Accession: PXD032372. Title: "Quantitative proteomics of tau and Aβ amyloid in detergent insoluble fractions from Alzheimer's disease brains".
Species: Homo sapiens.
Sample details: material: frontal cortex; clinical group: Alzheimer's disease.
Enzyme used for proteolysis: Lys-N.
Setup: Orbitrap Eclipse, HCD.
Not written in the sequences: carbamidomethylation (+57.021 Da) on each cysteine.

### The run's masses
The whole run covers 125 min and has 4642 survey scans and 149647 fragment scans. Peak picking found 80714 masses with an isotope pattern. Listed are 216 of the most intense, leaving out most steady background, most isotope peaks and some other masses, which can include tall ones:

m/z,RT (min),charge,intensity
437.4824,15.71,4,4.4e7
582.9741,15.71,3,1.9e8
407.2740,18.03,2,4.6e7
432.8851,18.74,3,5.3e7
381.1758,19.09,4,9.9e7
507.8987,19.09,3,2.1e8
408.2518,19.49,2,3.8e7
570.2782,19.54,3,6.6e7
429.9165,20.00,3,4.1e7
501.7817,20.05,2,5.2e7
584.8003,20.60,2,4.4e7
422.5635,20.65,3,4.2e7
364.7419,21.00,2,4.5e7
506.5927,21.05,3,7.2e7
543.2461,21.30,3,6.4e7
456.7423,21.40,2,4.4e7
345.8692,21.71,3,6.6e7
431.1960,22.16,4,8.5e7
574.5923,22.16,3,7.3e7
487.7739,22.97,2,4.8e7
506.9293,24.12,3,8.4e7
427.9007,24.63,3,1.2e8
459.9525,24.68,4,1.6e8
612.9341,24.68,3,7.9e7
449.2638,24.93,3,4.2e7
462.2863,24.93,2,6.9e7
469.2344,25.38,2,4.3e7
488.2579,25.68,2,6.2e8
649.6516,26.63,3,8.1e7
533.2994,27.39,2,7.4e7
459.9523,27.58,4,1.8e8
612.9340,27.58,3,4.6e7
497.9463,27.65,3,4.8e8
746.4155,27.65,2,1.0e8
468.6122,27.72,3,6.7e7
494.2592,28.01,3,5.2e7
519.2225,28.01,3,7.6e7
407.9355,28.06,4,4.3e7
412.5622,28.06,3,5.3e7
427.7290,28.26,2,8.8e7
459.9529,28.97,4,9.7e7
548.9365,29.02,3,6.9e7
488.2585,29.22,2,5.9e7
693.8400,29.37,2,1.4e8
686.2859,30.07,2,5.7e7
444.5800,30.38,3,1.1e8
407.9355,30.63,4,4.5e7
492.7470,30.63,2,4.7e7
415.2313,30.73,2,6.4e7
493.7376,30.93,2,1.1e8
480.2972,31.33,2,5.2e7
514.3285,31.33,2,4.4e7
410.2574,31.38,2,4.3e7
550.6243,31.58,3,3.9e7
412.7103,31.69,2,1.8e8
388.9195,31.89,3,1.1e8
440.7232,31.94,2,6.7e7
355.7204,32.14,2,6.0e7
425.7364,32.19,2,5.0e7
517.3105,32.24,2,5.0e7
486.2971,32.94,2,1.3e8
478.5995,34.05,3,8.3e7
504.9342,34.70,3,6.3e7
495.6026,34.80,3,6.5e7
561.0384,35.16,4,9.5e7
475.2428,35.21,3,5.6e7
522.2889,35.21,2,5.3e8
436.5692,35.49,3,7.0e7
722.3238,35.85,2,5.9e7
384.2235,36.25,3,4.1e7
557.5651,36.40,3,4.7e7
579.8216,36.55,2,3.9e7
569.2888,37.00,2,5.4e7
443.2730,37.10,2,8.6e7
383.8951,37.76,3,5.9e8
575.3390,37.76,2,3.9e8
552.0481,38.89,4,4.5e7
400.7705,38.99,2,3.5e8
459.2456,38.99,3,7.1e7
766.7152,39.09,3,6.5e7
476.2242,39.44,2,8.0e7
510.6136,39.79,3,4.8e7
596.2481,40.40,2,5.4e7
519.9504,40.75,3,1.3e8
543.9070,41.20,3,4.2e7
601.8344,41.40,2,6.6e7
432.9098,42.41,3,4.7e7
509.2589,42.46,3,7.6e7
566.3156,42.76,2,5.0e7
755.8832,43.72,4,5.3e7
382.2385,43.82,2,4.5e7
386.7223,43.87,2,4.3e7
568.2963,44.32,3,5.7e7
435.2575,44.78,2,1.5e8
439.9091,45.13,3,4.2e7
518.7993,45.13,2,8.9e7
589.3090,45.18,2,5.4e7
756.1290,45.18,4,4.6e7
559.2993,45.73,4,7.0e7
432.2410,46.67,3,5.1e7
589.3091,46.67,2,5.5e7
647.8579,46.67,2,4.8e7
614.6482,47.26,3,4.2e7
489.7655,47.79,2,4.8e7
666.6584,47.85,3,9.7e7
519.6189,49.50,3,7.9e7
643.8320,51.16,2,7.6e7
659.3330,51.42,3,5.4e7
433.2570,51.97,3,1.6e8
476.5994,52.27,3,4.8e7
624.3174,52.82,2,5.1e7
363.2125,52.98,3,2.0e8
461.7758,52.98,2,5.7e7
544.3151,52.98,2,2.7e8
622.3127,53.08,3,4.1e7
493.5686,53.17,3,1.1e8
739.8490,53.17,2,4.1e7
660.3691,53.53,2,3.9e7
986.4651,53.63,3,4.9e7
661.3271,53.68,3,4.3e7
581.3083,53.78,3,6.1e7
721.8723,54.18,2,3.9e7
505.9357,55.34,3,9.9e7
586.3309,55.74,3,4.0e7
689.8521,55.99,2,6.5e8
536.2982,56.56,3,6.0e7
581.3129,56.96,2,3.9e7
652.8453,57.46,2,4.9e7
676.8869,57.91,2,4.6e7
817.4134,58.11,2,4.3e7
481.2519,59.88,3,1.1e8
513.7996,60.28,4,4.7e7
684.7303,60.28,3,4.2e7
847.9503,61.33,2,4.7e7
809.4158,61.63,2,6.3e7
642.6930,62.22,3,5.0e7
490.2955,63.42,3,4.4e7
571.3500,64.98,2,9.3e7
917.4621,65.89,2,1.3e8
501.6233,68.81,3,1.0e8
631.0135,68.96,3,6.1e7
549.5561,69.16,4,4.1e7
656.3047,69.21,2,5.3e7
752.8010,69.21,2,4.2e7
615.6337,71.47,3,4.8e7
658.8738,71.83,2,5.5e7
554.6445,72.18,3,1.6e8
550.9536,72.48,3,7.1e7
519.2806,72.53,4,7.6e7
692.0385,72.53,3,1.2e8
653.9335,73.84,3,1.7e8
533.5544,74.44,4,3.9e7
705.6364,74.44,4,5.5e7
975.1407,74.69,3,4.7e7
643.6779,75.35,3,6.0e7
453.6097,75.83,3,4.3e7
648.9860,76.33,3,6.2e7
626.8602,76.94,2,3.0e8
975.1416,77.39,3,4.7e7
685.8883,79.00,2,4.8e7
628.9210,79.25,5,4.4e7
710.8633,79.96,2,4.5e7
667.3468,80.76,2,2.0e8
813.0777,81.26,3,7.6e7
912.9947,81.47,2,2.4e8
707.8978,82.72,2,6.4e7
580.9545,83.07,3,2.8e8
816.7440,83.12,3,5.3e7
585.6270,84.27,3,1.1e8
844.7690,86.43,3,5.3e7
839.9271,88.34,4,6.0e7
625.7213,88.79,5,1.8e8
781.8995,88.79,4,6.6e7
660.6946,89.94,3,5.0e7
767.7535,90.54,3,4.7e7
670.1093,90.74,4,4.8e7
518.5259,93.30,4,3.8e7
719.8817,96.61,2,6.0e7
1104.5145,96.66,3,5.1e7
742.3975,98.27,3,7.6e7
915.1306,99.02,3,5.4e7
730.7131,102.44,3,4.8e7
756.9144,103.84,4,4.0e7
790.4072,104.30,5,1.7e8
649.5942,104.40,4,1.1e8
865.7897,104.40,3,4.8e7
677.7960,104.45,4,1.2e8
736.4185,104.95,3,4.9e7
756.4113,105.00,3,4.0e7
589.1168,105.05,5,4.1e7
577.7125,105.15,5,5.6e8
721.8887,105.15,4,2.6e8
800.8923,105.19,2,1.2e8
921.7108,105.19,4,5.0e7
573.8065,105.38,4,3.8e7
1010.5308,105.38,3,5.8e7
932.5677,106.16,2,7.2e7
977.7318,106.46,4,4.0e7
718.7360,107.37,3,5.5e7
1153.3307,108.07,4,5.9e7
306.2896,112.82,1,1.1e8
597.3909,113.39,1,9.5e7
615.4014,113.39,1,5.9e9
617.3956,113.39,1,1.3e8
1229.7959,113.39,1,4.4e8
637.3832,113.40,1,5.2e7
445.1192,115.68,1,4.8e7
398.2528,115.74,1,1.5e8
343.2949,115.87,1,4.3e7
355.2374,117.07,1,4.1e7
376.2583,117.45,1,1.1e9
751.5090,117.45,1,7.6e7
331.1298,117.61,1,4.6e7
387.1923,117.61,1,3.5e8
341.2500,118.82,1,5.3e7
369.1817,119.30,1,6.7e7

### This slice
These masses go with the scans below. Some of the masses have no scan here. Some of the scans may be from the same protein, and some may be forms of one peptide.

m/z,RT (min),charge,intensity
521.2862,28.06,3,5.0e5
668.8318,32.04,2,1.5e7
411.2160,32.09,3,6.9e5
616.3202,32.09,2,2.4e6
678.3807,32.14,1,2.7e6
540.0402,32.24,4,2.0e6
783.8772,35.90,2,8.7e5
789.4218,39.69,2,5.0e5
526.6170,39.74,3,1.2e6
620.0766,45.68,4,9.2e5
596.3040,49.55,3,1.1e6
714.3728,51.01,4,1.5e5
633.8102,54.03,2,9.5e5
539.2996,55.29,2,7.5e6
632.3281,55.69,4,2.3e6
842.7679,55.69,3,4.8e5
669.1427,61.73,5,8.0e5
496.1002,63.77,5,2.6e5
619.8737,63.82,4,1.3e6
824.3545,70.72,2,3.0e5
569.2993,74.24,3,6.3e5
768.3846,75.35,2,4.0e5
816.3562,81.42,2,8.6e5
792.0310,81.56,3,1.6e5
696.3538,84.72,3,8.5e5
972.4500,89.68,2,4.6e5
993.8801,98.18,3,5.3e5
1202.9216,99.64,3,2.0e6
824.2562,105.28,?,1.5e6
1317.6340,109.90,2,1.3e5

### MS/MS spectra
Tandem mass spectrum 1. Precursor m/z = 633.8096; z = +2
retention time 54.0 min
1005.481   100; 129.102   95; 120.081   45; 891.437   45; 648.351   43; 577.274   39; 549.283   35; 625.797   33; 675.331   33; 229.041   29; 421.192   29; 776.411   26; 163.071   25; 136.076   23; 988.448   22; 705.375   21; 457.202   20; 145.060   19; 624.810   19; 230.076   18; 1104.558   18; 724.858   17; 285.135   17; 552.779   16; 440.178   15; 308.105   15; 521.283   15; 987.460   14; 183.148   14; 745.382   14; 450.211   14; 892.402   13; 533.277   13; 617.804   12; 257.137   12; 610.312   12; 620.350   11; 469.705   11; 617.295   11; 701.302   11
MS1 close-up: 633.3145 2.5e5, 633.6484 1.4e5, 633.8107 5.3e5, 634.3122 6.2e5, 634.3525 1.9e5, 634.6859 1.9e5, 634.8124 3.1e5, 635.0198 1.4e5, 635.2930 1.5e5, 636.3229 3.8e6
Peak assignments: 120.081 immonium F; 145.060 y2-H2O; 163.071 y2; 230.076 DN internal; 308.105 CF internal; 421.192 CFI internal; 549.283 b4; 552.779 b10++; 624.810 p-H2O++; 648.351 b5; 701.302 y8-NH3; 705.375 b6; 776.411 b7; 891.437 b8; 987.460 b9-H2O; 988.448 b9-NH3; 1005.481 b9; 1104.558 b10
Interpretation: KCFIVGADNVGS
Est. probability: 0.99
Alternatives: none

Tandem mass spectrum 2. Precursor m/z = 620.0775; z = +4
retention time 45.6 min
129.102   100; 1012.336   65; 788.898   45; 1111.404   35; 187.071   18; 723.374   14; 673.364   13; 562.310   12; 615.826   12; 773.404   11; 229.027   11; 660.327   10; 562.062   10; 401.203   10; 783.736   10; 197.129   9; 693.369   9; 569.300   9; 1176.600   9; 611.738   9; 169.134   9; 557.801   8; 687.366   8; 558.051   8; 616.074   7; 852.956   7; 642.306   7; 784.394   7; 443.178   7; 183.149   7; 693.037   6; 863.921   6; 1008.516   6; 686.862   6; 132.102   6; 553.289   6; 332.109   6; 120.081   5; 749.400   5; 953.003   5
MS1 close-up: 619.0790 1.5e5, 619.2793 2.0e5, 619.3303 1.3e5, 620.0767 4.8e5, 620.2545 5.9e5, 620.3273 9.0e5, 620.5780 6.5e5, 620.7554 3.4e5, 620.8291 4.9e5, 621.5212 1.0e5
Peak assignments: 187.071 y2-H2O; 332.109 DTD internal; 401.203 y4; 443.178 b4-NH3; 569.300 y6; 615.826 p-NH3++++; 616.074 p-NH3++++ isotope; 642.306 b6-H2O; 660.327 b6; 673.364 y19+++; 693.037 b19+++; 693.369 b19+++ isotope; 773.404 b7; 783.736 y22+++; 788.898 y15++; 852.956 y16++; 953.003 y18++; 1176.600 y11-H2O
Interpretation: KDTDISIKPEGVREPDKPAPVEG
Est. probability: 0.90
Alternatives: none

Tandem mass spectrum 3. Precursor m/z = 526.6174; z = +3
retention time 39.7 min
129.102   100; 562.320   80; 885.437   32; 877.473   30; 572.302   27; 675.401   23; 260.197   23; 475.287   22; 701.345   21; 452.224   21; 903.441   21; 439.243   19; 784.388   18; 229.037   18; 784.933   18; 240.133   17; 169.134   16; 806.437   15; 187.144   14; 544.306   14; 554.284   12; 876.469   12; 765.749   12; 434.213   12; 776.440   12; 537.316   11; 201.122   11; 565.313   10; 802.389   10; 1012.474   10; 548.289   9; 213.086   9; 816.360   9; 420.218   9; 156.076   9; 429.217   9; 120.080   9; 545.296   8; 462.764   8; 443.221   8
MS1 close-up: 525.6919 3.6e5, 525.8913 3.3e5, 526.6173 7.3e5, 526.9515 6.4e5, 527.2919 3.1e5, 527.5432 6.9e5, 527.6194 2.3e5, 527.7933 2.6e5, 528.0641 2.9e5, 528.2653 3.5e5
Peak assignments: 201.122 IS internal; 260.197 y2; 443.221 b8-H2O++; 452.224 b8++; 475.287 y4; 544.306 y5-H2O; 545.296 y5-NH3; 562.320 y5; 572.302 b5; 675.401 y6; 701.345 b6; 784.388 b7-H2O; 802.389 b7; 885.437 b8-H2O; 903.441 b8
Interpretation: KSNIEETTISSQKI
Est. probability: 0.99
Alternatives: none

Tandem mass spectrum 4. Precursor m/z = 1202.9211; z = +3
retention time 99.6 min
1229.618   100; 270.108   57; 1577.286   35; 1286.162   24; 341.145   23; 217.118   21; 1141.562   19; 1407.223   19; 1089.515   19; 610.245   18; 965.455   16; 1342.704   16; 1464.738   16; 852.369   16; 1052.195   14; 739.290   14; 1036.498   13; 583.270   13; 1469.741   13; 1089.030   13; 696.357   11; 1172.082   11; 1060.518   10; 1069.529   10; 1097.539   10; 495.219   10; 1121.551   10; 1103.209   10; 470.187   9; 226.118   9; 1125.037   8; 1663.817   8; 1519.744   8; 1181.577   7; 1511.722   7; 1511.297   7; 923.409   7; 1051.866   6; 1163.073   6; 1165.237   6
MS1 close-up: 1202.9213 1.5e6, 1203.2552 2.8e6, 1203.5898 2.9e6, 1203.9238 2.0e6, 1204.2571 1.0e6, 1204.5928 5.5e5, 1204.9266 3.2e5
Peak assignments: 217.118 y2; 226.118 PQ internal; 270.108 PGD internal; 341.145 DPQ internal; 470.187 PQDE internal; 495.219 PGDPQ internal; 583.270 PQDEL internal; 610.245 PGDPQD internal; 696.357 PQDELL internal; 1060.518 y19++; 1089.030 y20++; 1141.562 y32+++; 1165.237 y33+++; 1172.082 y22-H2O++; 1229.618 y23++; 1286.162 y24++; 1342.704 y25++; 1407.223 y26++; 1464.738 y27++; 1469.741 b15-H2O; 1577.286 y29++
Interpretation: [Acetyl]-AAPGDPQDELLPLAGPGSQWLRHRGEGENEAVTP
Est. probability: 0.90
Alternatives: none

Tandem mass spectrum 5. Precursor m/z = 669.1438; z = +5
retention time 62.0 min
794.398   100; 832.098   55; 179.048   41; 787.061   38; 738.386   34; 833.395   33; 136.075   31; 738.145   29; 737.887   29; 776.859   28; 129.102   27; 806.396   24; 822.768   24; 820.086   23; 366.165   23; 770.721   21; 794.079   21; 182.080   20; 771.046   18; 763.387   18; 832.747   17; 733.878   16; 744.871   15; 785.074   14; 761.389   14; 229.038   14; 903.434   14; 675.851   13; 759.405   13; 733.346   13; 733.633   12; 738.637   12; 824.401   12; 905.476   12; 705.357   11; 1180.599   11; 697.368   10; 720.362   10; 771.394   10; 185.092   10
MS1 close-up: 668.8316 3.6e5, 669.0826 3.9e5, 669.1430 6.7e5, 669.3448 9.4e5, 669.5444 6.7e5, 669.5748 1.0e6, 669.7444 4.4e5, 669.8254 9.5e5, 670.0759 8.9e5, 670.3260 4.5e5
Peak assignments: 136.075 immonium Y; 182.080 y1; 366.165 y3; 720.362 b18+++; 763.387 b19+++; 787.061 b20+++; 820.086 b21+++; 833.395 y14-NH3++
Interpretation: KTRDLHIQSHISENRDEVEAVKNLYPSY
Est. probability: 0.60
Alternatives: none

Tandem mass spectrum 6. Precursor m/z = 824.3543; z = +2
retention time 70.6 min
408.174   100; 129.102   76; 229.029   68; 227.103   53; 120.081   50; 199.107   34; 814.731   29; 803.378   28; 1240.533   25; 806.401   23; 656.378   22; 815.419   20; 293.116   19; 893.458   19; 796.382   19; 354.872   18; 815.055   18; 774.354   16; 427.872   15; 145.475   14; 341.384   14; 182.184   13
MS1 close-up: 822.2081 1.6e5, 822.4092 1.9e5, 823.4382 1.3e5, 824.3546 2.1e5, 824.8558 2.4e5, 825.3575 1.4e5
Peak assignments: 120.081 immonium F; 293.116 y2-H2O; 408.174 y3; 1240.533 b10
Interpretation: KVCM[Oxidation]DLNDTFPEY
Est. probability: 0.60
Alternatives: none

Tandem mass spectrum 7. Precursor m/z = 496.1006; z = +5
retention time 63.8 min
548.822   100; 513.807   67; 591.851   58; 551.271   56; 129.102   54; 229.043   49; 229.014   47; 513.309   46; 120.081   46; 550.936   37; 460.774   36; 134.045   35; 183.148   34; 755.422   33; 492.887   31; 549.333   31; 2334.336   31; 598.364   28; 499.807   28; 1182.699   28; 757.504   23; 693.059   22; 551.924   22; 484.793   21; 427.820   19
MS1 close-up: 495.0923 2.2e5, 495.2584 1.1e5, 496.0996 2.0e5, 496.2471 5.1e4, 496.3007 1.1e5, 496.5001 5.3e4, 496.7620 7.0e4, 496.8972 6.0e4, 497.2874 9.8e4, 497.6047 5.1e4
Peak assignments: 484.793 y9++; 513.309 y10++; 513.807 b10++; 548.822 y11++; 591.851 b12++; 598.364 y12++; 1182.699 b12
Interpretation: KVISSANRAVVGVVAGGGRIDKPIL
Est. probability: 0.90
Alternatives: none

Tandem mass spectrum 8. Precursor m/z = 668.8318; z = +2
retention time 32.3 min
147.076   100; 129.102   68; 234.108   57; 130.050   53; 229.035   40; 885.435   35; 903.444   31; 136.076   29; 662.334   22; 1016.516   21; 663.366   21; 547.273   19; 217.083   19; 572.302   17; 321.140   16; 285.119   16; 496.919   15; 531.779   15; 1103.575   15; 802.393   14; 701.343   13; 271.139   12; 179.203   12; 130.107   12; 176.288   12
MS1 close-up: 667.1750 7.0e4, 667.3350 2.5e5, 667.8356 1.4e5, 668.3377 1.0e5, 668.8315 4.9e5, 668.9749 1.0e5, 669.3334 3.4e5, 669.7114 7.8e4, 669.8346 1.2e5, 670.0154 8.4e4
Compared with scan 3, the neutral mass is about 241.18 Da lighter. Shared peaks include that scan's b5, b6, b7 and b8. Shifted by that mass: scan 3's y4 to 234.108 (y2 here), y5 to 321.140 (y3 here).
Peak assignments: 130.050 y1-NH3; 147.076 y1; 217.083 y2-NH3; 234.108 y2; 321.140 y3; 572.302 b5; 701.343 b6; 802.393 b7; 885.435 b8-H2O; 903.444 b8; 1016.516 b9
Interpretation: KSNIEETTISSQ
Est. probability: 0.99
Alternatives: none

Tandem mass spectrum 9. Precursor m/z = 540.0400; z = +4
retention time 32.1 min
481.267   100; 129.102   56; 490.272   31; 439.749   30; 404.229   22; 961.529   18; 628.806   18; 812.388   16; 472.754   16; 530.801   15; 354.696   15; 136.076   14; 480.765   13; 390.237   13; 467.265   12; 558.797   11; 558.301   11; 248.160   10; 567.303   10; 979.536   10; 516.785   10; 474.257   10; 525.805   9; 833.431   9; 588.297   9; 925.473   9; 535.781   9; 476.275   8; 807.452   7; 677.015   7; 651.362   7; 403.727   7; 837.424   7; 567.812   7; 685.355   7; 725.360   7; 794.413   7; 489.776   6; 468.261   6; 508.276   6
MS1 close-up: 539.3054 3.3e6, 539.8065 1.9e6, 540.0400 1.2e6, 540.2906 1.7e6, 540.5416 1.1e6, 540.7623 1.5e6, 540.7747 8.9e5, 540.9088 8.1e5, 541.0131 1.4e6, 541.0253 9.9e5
Peak assignments: 129.102 y1-H2O; 136.076 immonium Y; 248.160 y2; 472.754 b9-NH3++; 474.257 y4; 481.267 b9++; 508.276 b10-NH3++; 516.785 b10++; 535.781 p-NH3++++; 558.301 b11-H2O++; 558.797 b11-NH3++; 567.303 b11++; 588.297 y5; 677.015 y19+++; 725.360 y6; 812.388 y7; 833.431 b16-H2O++; 925.473 y8; 961.529 b9
Interpretation: KLARASGNYATVISHNPETK
Est. probability: 0.99
Alternatives: none

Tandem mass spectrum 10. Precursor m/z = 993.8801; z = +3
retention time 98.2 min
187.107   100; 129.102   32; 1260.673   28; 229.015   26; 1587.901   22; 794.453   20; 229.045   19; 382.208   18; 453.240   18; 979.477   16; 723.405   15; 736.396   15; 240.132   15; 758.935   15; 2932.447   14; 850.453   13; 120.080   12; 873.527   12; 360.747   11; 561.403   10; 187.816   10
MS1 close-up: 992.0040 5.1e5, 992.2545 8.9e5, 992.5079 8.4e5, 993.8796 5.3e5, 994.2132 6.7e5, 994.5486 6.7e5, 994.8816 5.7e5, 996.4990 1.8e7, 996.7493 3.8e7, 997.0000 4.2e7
Peak assignments: 120.080 immonium F; 187.107 y2; 382.208 PAAAA internal; 758.935 b15++; 794.453 b16++; 873.527 b8; 1587.901 b16
Interpretation: KVKAFLADPSAFVAAAPVAAATTAAPAAAAAPA
Est. probability: 0.60
Alternatives: none

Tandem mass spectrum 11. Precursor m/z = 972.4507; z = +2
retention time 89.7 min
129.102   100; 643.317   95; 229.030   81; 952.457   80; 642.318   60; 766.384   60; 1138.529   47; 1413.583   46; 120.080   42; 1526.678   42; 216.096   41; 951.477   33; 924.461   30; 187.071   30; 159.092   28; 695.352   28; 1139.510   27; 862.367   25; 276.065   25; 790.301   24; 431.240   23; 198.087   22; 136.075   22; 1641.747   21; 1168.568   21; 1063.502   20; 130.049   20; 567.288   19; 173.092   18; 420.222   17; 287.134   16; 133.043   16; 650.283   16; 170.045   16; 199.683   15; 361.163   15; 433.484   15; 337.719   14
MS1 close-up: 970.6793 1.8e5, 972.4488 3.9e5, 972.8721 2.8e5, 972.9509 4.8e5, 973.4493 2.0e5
Peak assignments: 120.080 immonium F; 133.043 immonium C(cam); 136.075 immonium Y; 159.092 immonium W; 287.134 NTA internal; 420.222 b3; 567.288 b4; 695.352 b5; 766.384 b6; 862.367 b14-H2O++; 952.457 b7; 1138.529 b9; 1413.583 b11; 1526.678 b12
Interpretation: KYQFQAWGECDLNTAL
Est. probability: 0.99
Alternatives: none

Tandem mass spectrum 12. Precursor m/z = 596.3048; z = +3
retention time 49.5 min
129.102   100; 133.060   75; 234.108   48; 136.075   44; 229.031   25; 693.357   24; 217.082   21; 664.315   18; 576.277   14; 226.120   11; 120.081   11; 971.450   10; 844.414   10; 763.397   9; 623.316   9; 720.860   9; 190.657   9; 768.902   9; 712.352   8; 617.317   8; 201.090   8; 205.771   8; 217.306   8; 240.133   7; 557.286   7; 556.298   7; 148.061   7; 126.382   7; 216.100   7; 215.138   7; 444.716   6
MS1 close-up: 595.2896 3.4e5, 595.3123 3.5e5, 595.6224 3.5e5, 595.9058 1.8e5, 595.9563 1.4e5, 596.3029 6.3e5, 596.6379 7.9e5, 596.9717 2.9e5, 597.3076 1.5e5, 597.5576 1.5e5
Peak assignments: 133.060 y1; 136.075 immonium Y; 215.138 LT internal; 216.100 y2-H2O; 217.082 y2-NH3; 226.120 b2-NH3; 234.108 y2; 557.286 y5-NH3; 576.277 b5-H2O; 664.315 b11++; 693.357 b6; 712.352 b12-NH3++; 720.860 b12++; 971.450 b8
Interpretation: KNYTSVYDKNNLLTN
Est. probability: 0.90
Alternatives: none

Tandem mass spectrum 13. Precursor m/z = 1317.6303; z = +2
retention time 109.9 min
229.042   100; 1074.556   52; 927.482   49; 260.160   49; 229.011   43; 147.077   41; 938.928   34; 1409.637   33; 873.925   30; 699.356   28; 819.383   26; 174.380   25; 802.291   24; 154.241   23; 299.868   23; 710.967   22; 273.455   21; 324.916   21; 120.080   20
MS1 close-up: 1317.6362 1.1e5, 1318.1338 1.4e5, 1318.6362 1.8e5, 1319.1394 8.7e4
Peak assignments: 120.080 immonium F; 147.077 y1; 260.160 y2; 699.356 b7; 927.482 b9; 1074.556 b10; 1409.637 b13
Interpretation: KASDSPIDLFYGDFFGDISEAVIQ
Est. probability: 0.90
Alternatives: none

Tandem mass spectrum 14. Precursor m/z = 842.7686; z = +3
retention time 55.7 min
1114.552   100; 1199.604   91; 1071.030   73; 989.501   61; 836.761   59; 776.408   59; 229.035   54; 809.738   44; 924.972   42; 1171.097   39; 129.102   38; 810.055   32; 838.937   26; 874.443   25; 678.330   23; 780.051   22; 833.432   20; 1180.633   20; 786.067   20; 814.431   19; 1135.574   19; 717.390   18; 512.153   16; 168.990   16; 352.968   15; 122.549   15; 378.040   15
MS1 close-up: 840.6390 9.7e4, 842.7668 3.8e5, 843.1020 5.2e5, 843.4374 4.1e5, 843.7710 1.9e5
Peak assignments: 717.390 y13++; 836.761 p-H2O+++; 838.937 y15++; 874.443 y16++; 924.972 y17++; 989.501 y18++; 1071.030 y19++; 1114.552 y20++; 1171.097 y21++; 1180.633 y11; 1199.604 y22++
Interpretation: KGLSYETAENPRPVGQLADRPEV
Est. probability: 0.90
Alternatives: none

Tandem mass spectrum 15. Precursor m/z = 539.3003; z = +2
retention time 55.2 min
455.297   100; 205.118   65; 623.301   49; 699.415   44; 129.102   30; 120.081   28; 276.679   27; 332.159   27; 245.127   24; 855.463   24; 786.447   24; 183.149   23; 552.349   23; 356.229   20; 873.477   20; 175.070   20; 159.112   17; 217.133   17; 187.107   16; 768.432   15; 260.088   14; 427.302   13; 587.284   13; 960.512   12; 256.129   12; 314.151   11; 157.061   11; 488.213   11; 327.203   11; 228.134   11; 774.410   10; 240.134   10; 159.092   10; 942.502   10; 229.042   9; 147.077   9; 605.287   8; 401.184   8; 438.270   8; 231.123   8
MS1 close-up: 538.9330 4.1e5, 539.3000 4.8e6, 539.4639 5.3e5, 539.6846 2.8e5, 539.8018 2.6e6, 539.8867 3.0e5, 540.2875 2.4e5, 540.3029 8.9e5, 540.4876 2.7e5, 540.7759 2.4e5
Peak assignments: 120.081 immonium F; 147.077 SS-CO internal; 157.061 SS-H2O internal; 175.070 SS internal; 187.107 y2-H2O; 205.118 y2; 217.133 PF-CO internal; 228.134 QV internal; 240.134 b2-NH3; 245.127 PF internal; 276.679 b5++; 314.151 PFS-H2O internal; 327.203 QVV internal; 332.159 PFS internal; 356.229 b3; 427.302 a4; 438.270 b4-NH3; 455.297 b4; 552.349 b5; 605.287 y6-H2O; 623.301 y6; 699.415 b6; 768.432 b7-H2O; 786.447 b7; 855.463 b8-H2O; 873.477 b8; 942.502 b9-H2O; 960.512 b9
Interpretation: KQVVPFSSSV
Est. probability: 0.99
Alternatives: none

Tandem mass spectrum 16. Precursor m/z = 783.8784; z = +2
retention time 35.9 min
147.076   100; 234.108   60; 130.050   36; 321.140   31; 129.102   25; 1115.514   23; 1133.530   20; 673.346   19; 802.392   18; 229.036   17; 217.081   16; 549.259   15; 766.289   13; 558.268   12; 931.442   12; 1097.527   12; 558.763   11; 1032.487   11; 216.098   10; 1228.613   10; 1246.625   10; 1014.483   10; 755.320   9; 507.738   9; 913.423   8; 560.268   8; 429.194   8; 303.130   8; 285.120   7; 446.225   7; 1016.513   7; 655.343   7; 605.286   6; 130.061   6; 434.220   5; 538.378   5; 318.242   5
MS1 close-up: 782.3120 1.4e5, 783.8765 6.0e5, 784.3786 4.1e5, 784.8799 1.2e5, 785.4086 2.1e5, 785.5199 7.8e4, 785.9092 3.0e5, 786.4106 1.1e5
Against scan 8, the neutral mass is about 230.09 Da heavier. Recurring here: that scan's y1, y2 and y3. Moved by the same mass: that scan's b5 to 802.392 (b7 here), b6 to 931.442 (b8 here), b7 to 1032.487 (b9 here), b8 to 1133.530 (b10 here), b9 to 1246.625 (b11 here).
Peak assignments: 130.050 y1-NH3; 147.076 y1; 216.098 y2-H2O; 217.081 y2-NH3; 234.108 y2; 303.130 y3-H2O; 321.140 y3; 429.194 b4-NH3; 434.220 y4; 446.225 b4; 507.738 b9-H2O++; 558.268 b10-H2O++; 558.763 b10-NH3++; 560.268 b5; 655.343 b6-H2O; 673.346 b6; 802.392 b7; 913.423 b8-H2O; 931.442 b8; 1014.483 b9-H2O; 1032.487 b9; 1115.514 b10-H2O; 1133.530 b10; 1228.613 b11-H2O; 1246.625 b11
Interpretation: TEKSNIEETTISSQ
Est. probability: 0.99
Alternatives: none

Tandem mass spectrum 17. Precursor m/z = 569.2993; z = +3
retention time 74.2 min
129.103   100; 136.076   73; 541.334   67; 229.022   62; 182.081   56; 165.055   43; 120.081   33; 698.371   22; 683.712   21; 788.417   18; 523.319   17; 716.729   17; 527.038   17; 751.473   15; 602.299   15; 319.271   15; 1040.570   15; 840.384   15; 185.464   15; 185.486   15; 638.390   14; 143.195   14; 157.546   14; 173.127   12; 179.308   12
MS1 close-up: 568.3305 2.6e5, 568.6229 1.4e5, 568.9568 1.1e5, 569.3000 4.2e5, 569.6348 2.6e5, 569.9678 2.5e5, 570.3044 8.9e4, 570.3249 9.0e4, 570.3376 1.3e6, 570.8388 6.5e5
Peak assignments: 136.076 immonium Y; 182.081 y1; 523.319 b5-H2O; 541.334 b5; 638.390 b6; 751.473 b7; 840.384 y7
Interpretation: KILADPLDQMKAEAY
Est. probability: 0.90
Alternatives: none

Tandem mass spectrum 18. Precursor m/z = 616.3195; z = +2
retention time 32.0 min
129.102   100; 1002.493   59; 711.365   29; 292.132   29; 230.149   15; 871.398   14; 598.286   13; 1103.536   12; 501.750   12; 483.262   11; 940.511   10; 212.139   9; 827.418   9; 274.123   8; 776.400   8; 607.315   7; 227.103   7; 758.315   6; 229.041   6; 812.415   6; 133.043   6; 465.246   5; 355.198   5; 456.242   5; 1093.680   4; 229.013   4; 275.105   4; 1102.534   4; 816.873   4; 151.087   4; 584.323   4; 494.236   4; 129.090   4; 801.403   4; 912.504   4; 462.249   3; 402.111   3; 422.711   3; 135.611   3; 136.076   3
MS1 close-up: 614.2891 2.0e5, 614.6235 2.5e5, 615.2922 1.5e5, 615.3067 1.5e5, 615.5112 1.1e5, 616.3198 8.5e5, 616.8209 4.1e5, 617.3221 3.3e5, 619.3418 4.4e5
Peak assignments: 133.043 immonium C(cam); 212.139 b2-H2O; 230.149 b2; 274.123 y2-H2O; 292.132 y2; 355.198 PEK internal; 456.242 b4; 462.249 b8-NH3++; 501.750 y8++; 598.286 PEKQD internal; 607.315 p-H2O++; 711.365 PEKQDI internal; 776.400 y6; 827.418 b7; 940.511 b8; 1002.493 y8; 1103.536 y9
Interpretation: KTPEKQDICL
Est. probability: 0.99
Alternatives: none

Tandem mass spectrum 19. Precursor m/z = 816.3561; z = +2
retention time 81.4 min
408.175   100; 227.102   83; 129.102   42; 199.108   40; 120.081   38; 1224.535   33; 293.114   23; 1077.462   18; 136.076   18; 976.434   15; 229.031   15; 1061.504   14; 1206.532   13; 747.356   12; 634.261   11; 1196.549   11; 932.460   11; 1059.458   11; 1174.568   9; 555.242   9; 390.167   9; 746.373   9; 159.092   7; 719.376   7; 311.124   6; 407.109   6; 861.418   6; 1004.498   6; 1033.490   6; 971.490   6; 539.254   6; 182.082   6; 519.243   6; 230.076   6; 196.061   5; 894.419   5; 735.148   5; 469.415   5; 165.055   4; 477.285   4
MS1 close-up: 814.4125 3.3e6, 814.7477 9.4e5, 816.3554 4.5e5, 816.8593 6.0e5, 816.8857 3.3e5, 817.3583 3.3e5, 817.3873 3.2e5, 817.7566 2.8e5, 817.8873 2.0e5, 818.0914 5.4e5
Peak assignments: 120.081 immonium F; 136.076 immonium Y; 182.082 y1; 199.108 PE-CO internal; 227.102 PE internal; 230.076 ND internal; 293.114 y2-H2O; 311.124 y2; 390.167 y3-H2O; 408.175 y3; 519.243 b4; 555.242 y4; 634.261 b5; 747.356 b6; 976.434 b8; 1059.458 b9-H2O; 1077.462 b9; 1196.549 a10; 1206.532 b10-H2O; 1224.535 b10
Interpretation: KVCMDLNDTFPEY
Est. probability: 0.99
Alternatives: none

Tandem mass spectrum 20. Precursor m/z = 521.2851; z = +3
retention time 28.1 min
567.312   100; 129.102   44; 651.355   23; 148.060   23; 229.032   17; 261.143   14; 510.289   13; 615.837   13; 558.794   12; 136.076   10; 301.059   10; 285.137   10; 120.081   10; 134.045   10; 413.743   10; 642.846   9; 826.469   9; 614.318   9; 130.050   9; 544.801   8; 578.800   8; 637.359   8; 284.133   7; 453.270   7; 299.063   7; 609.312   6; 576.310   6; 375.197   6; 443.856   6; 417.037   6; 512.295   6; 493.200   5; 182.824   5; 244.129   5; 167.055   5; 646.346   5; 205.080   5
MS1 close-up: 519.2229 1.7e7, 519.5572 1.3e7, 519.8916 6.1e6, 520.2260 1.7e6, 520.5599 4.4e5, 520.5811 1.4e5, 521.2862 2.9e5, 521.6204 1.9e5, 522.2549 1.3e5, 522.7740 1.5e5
Peak assignments: 130.050 y1-H2O; 148.060 y1; 261.143 y2; 453.270 b8++; 510.289 b9++; 558.794 b10-NH3++; 567.312 b10++; 615.837 b11++; 642.846 b12-NH3++; 651.355 b12++
Interpretation: KAIRGHLENNPALE
Est. probability: 0.90
Alternatives: none

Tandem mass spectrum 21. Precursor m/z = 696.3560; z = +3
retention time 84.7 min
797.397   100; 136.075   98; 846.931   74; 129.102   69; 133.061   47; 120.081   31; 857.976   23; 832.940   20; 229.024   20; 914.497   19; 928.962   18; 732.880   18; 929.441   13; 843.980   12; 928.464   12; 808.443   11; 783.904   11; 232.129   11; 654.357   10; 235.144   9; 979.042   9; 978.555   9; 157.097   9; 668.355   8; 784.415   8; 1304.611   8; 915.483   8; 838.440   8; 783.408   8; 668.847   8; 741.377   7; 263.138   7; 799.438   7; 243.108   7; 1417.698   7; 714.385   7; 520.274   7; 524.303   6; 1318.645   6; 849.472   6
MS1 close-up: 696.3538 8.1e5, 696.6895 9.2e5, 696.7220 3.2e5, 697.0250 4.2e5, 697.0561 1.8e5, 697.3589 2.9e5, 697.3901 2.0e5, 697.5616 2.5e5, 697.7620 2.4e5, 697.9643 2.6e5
Peak assignments: 120.081 immonium F; 129.102 VG-CO internal; 133.061 y2; 136.075 immonium Y; 157.097 VG internal; 232.129 y3; 235.144 VY-CO internal; 263.138 VY internal; 668.355 b11++; 732.880 b12++; 797.397 b13++; 846.931 b14++; 928.464 b15++; 928.962 b15++ isotope
Interpretation: KFLYLGDDRNIEEVYVGG
Est. probability: 0.90
Alternatives: none

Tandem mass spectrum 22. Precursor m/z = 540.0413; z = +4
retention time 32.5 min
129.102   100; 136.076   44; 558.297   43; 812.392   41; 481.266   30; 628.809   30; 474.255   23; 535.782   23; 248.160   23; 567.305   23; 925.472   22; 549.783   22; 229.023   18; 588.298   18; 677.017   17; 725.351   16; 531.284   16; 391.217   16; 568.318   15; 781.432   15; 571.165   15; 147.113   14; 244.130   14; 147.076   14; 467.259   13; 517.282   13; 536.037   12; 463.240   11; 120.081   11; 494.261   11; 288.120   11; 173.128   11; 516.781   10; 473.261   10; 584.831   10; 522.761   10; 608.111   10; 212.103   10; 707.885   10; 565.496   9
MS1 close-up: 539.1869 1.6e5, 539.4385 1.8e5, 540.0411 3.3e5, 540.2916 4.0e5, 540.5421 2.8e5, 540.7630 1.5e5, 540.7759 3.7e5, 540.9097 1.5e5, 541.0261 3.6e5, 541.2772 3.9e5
The same precursor as scan 9 and at about the same time. The peaks in common include that scan's b11++, y2, y4, y5, y6, y7, y8 and y19+++.
Peak assignments: 129.102 y1-H2O; 136.076 immonium Y; 147.113 y1; 212.103 NP internal; 248.160 y2; 391.217 b8-NH3++; 463.240 y8++; 474.255 y4; 481.266 b9++; 516.781 b10++; 517.282 b10++ isotope; 535.782 p-NH3++++; 536.037 p-NH3++++ isotope; 558.297 b11-H2O++; 567.305 b11++; 588.298 y5; 677.017 y19+++; 707.885 b14-H2O++; 725.351 y6; 781.432 b8-NH3; 812.392 y7; 925.472 y8
Interpretation: KLARASGNYATVISHNPETK
Est. probability: 0.99
Alternatives: none

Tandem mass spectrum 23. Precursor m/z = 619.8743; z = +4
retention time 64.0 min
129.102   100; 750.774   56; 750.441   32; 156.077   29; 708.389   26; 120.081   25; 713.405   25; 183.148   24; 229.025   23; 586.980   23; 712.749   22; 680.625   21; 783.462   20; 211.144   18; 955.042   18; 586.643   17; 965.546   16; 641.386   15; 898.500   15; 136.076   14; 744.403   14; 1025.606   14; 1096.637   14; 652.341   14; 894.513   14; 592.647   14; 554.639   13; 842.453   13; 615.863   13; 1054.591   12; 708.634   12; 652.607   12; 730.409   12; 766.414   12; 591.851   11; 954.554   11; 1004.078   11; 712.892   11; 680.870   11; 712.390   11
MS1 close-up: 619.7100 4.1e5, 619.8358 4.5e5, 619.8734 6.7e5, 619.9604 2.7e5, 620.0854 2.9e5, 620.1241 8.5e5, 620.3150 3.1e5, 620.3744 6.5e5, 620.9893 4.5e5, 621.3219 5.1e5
Peak assignments: 211.144 b2-NH3; 591.851 b12++; 641.386 b13++; 712.749 y22+++; 750.441 y23+++; 750.774 y23+++ isotope; 783.462 b17++; 1004.078 b21++; 1025.606 y10; 1096.637 y11
Interpretation: KVISSANRAVVGVVAGGGRIDKPIL
Est. probability: 0.90
Alternatives: none

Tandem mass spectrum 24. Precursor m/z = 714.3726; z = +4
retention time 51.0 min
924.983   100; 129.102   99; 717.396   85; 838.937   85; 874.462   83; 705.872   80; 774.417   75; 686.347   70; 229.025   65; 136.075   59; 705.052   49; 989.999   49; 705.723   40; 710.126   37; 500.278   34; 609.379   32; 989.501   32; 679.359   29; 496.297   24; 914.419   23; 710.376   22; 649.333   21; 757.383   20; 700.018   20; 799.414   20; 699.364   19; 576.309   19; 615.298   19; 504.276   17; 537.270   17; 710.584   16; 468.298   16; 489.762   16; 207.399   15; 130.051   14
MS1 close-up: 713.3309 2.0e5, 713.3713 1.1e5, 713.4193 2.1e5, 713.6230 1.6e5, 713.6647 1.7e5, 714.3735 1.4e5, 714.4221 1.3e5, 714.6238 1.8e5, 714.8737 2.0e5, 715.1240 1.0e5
Compared with scan 14, the neutral mass is about 328.18 Da heavier. The peaks in common include scan 14's y13++, y15++, y16++, y17++ and y18++.
Peak assignments: 136.075 immonium Y; 500.278 y4; 609.379 b6-H2O; 686.347 y6; 717.396 y13++; 774.417 y14++; 838.937 y15++; 874.462 y16++; 924.983 y17++; 989.501 y18++; 989.999 y18++ isotope
Interpretation: KEAKGLSYETAENPRPVGQLADRPEV
Est. probability: 0.90
Alternatives: none

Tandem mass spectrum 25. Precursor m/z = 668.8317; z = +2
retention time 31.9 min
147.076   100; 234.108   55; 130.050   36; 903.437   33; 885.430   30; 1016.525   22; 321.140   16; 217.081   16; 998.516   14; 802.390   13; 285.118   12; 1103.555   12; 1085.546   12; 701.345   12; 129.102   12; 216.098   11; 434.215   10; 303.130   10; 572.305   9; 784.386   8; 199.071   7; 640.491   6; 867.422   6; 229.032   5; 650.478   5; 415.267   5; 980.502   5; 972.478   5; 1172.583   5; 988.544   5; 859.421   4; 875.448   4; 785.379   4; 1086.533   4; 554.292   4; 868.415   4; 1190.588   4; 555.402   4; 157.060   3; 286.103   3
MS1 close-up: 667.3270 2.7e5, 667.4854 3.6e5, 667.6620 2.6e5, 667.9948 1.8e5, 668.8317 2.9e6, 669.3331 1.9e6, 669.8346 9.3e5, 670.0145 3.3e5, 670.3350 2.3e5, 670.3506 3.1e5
The same precursor as scan 8 and at about the same time. Shared peaks include that scan's b5, b6, b7, b8, b9, y1, y2 and y3.
Peak assignments: 130.050 y1-NH3; 147.076 y1; 216.098 y2-H2O; 217.081 y2-NH3; 234.108 y2; 303.130 y3-H2O; 321.140 y3; 554.292 b5-H2O; 572.305 b5; 701.345 b6; 784.386 b7-H2O; 802.390 b7; 875.448 a8; 885.430 b8-H2O; 903.437 b8; 998.516 b9-H2O; 1016.525 b9; 1085.546 b10-H2O; 1086.533 b10-NH3; 1103.555 b10; 1172.583 b11-H2O; 1190.588 b11
Interpretation: KSNIEETTISSQ
Est. probability: 0.99
Alternatives: none

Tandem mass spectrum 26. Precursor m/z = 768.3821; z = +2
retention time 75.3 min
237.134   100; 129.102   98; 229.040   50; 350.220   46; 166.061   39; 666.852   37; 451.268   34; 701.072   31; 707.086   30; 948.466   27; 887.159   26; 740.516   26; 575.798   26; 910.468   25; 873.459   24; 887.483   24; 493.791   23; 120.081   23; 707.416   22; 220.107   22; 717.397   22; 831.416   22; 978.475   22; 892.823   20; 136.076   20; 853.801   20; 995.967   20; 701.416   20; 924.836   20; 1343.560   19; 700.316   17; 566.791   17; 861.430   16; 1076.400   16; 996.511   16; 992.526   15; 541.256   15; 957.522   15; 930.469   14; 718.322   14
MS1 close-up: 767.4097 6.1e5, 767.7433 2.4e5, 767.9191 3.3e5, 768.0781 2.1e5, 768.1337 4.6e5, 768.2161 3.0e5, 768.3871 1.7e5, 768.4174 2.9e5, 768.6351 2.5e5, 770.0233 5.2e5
Peak assignments: nothing assigned
Interpretation: none found

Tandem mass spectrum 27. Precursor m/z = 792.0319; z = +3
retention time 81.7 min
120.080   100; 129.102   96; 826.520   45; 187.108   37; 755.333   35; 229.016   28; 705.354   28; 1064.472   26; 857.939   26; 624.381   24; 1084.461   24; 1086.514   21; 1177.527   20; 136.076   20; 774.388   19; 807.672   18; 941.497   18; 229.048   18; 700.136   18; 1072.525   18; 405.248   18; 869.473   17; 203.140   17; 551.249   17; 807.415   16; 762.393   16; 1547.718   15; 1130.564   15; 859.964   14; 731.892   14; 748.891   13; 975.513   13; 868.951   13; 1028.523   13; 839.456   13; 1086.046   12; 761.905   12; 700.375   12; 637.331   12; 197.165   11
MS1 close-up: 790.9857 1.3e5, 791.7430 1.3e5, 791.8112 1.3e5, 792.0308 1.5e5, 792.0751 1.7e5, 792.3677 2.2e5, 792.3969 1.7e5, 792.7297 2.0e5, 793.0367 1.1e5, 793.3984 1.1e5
Peak assignments: 120.080 immonium F; 551.249 y5; 755.333 y7; 1064.472 b9; 1084.461 y10; 1177.527 b10
Interpretation: KVSENDFEDLLSNQGFSSRSD
Est. probability: 0.90
Alternatives: none

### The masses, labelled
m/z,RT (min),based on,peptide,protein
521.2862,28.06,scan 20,KAIRGHLENNPALE,RPLP0 (or a close relative)
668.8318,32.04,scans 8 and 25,KSNIEETTISSQ,INA
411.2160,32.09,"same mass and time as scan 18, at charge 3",KTPEKQDICL,RTN1
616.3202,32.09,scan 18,KTPEKQDICL,RTN1
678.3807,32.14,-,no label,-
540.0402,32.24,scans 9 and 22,KLARASGNYATVISHNPETK,RPL8
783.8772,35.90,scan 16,TEKSNIEETTISSQ,INA
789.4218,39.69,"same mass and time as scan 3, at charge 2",KSNIEETTISSQKI,INA
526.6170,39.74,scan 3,KSNIEETTISSQKI,INA
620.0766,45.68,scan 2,KDTDISIKPEGVREPDKPAPVEG,RTN1
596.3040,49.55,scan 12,KNYTSVYDKNNLLTN,GDA
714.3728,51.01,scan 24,KEAKGLSYETAENPRPVGQLADRPEV,RTN1
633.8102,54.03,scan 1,KCFIVGADNVGS,RPLP0 (or a close relative)
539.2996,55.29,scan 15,KQVVPFSSSV,GDA
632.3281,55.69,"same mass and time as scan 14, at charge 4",KGLSYETAENPRPVGQLADRPEV,RTN1
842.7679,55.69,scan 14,KGLSYETAENPRPVGQLADRPEV,RTN1
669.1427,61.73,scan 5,KTRDLHIQSHISENRDEVEAVKNLYPSY (uncertain),"GDA, if the peptide is right"
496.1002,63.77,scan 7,KVISSANRAVVGVVAGGGRIDKPIL,RPL8
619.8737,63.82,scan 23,KVISSANRAVVGVVAGGGRIDKPIL,RPL8
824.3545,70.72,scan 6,KVCM[Oxidation]DLNDTFPEY (uncertain),"GDA, if the peptide is right"
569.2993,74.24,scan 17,KILADPLDQMKAEAY,RTN1
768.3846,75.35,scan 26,no label,-
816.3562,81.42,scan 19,KVCMDLNDTFPEY,GDA
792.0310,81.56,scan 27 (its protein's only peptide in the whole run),KVSENDFEDLLSNQGFSSRSD,GAK (rests on one peptide)
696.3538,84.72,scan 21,KFLYLGDDRNIEEVYVGG,GDA
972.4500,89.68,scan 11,KYQFQAWGECDLNTAL,PTN
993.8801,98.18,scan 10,KVKAFLADPSAFVAAAPVAAATTAAPAAAAAPA (uncertain),"RPLP0, if the peptide is right"
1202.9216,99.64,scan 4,[Acetyl]-AAPGDPQDELLPLAGPGSQWLRHRGEGENEAVTP,RTN1
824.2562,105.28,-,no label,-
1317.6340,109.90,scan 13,KASDSPIDLFYGDFFGDISEAVIQ,GDA

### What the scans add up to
- Scans 1 and 20: 2 peptides of Large ribosomal subunit protein uL10 (RPLP0, P05388). These scans cover residues 26-37 and 63-76 of its 317 residues. Each could also come from a close relative. Scan 10 may belong here too.
- Scans 2, 4, 14, 17, 18 and 24: 6 peptides of Reticulon-1 (RTN1, Q16799). These scans cover residues 2-35, 180-194, 225-247, 299-308 and 361-386 of its 776 residues.
- Scans 3, 8, 16 and 25: 3 peptides of Alpha-internexin (INA, Q16352). These scans cover residues 484-499 of its 499 residues.
- Scans 7, 9, 22 and 23: 2 peptides of Large ribosomal subunit protein uL2 (RPL8, P62917). These scans cover residues 125-144 and 156-180 of its 257 residues.
- Scans 12, 13, 15, 19 and 21: 5 peptides of Guanine deaminase (GDA, Q9Y2T3). These scans cover residues 168-180, 259-273 and 403-454 of its 454 residues. Scans 5 and 6 may belong here too.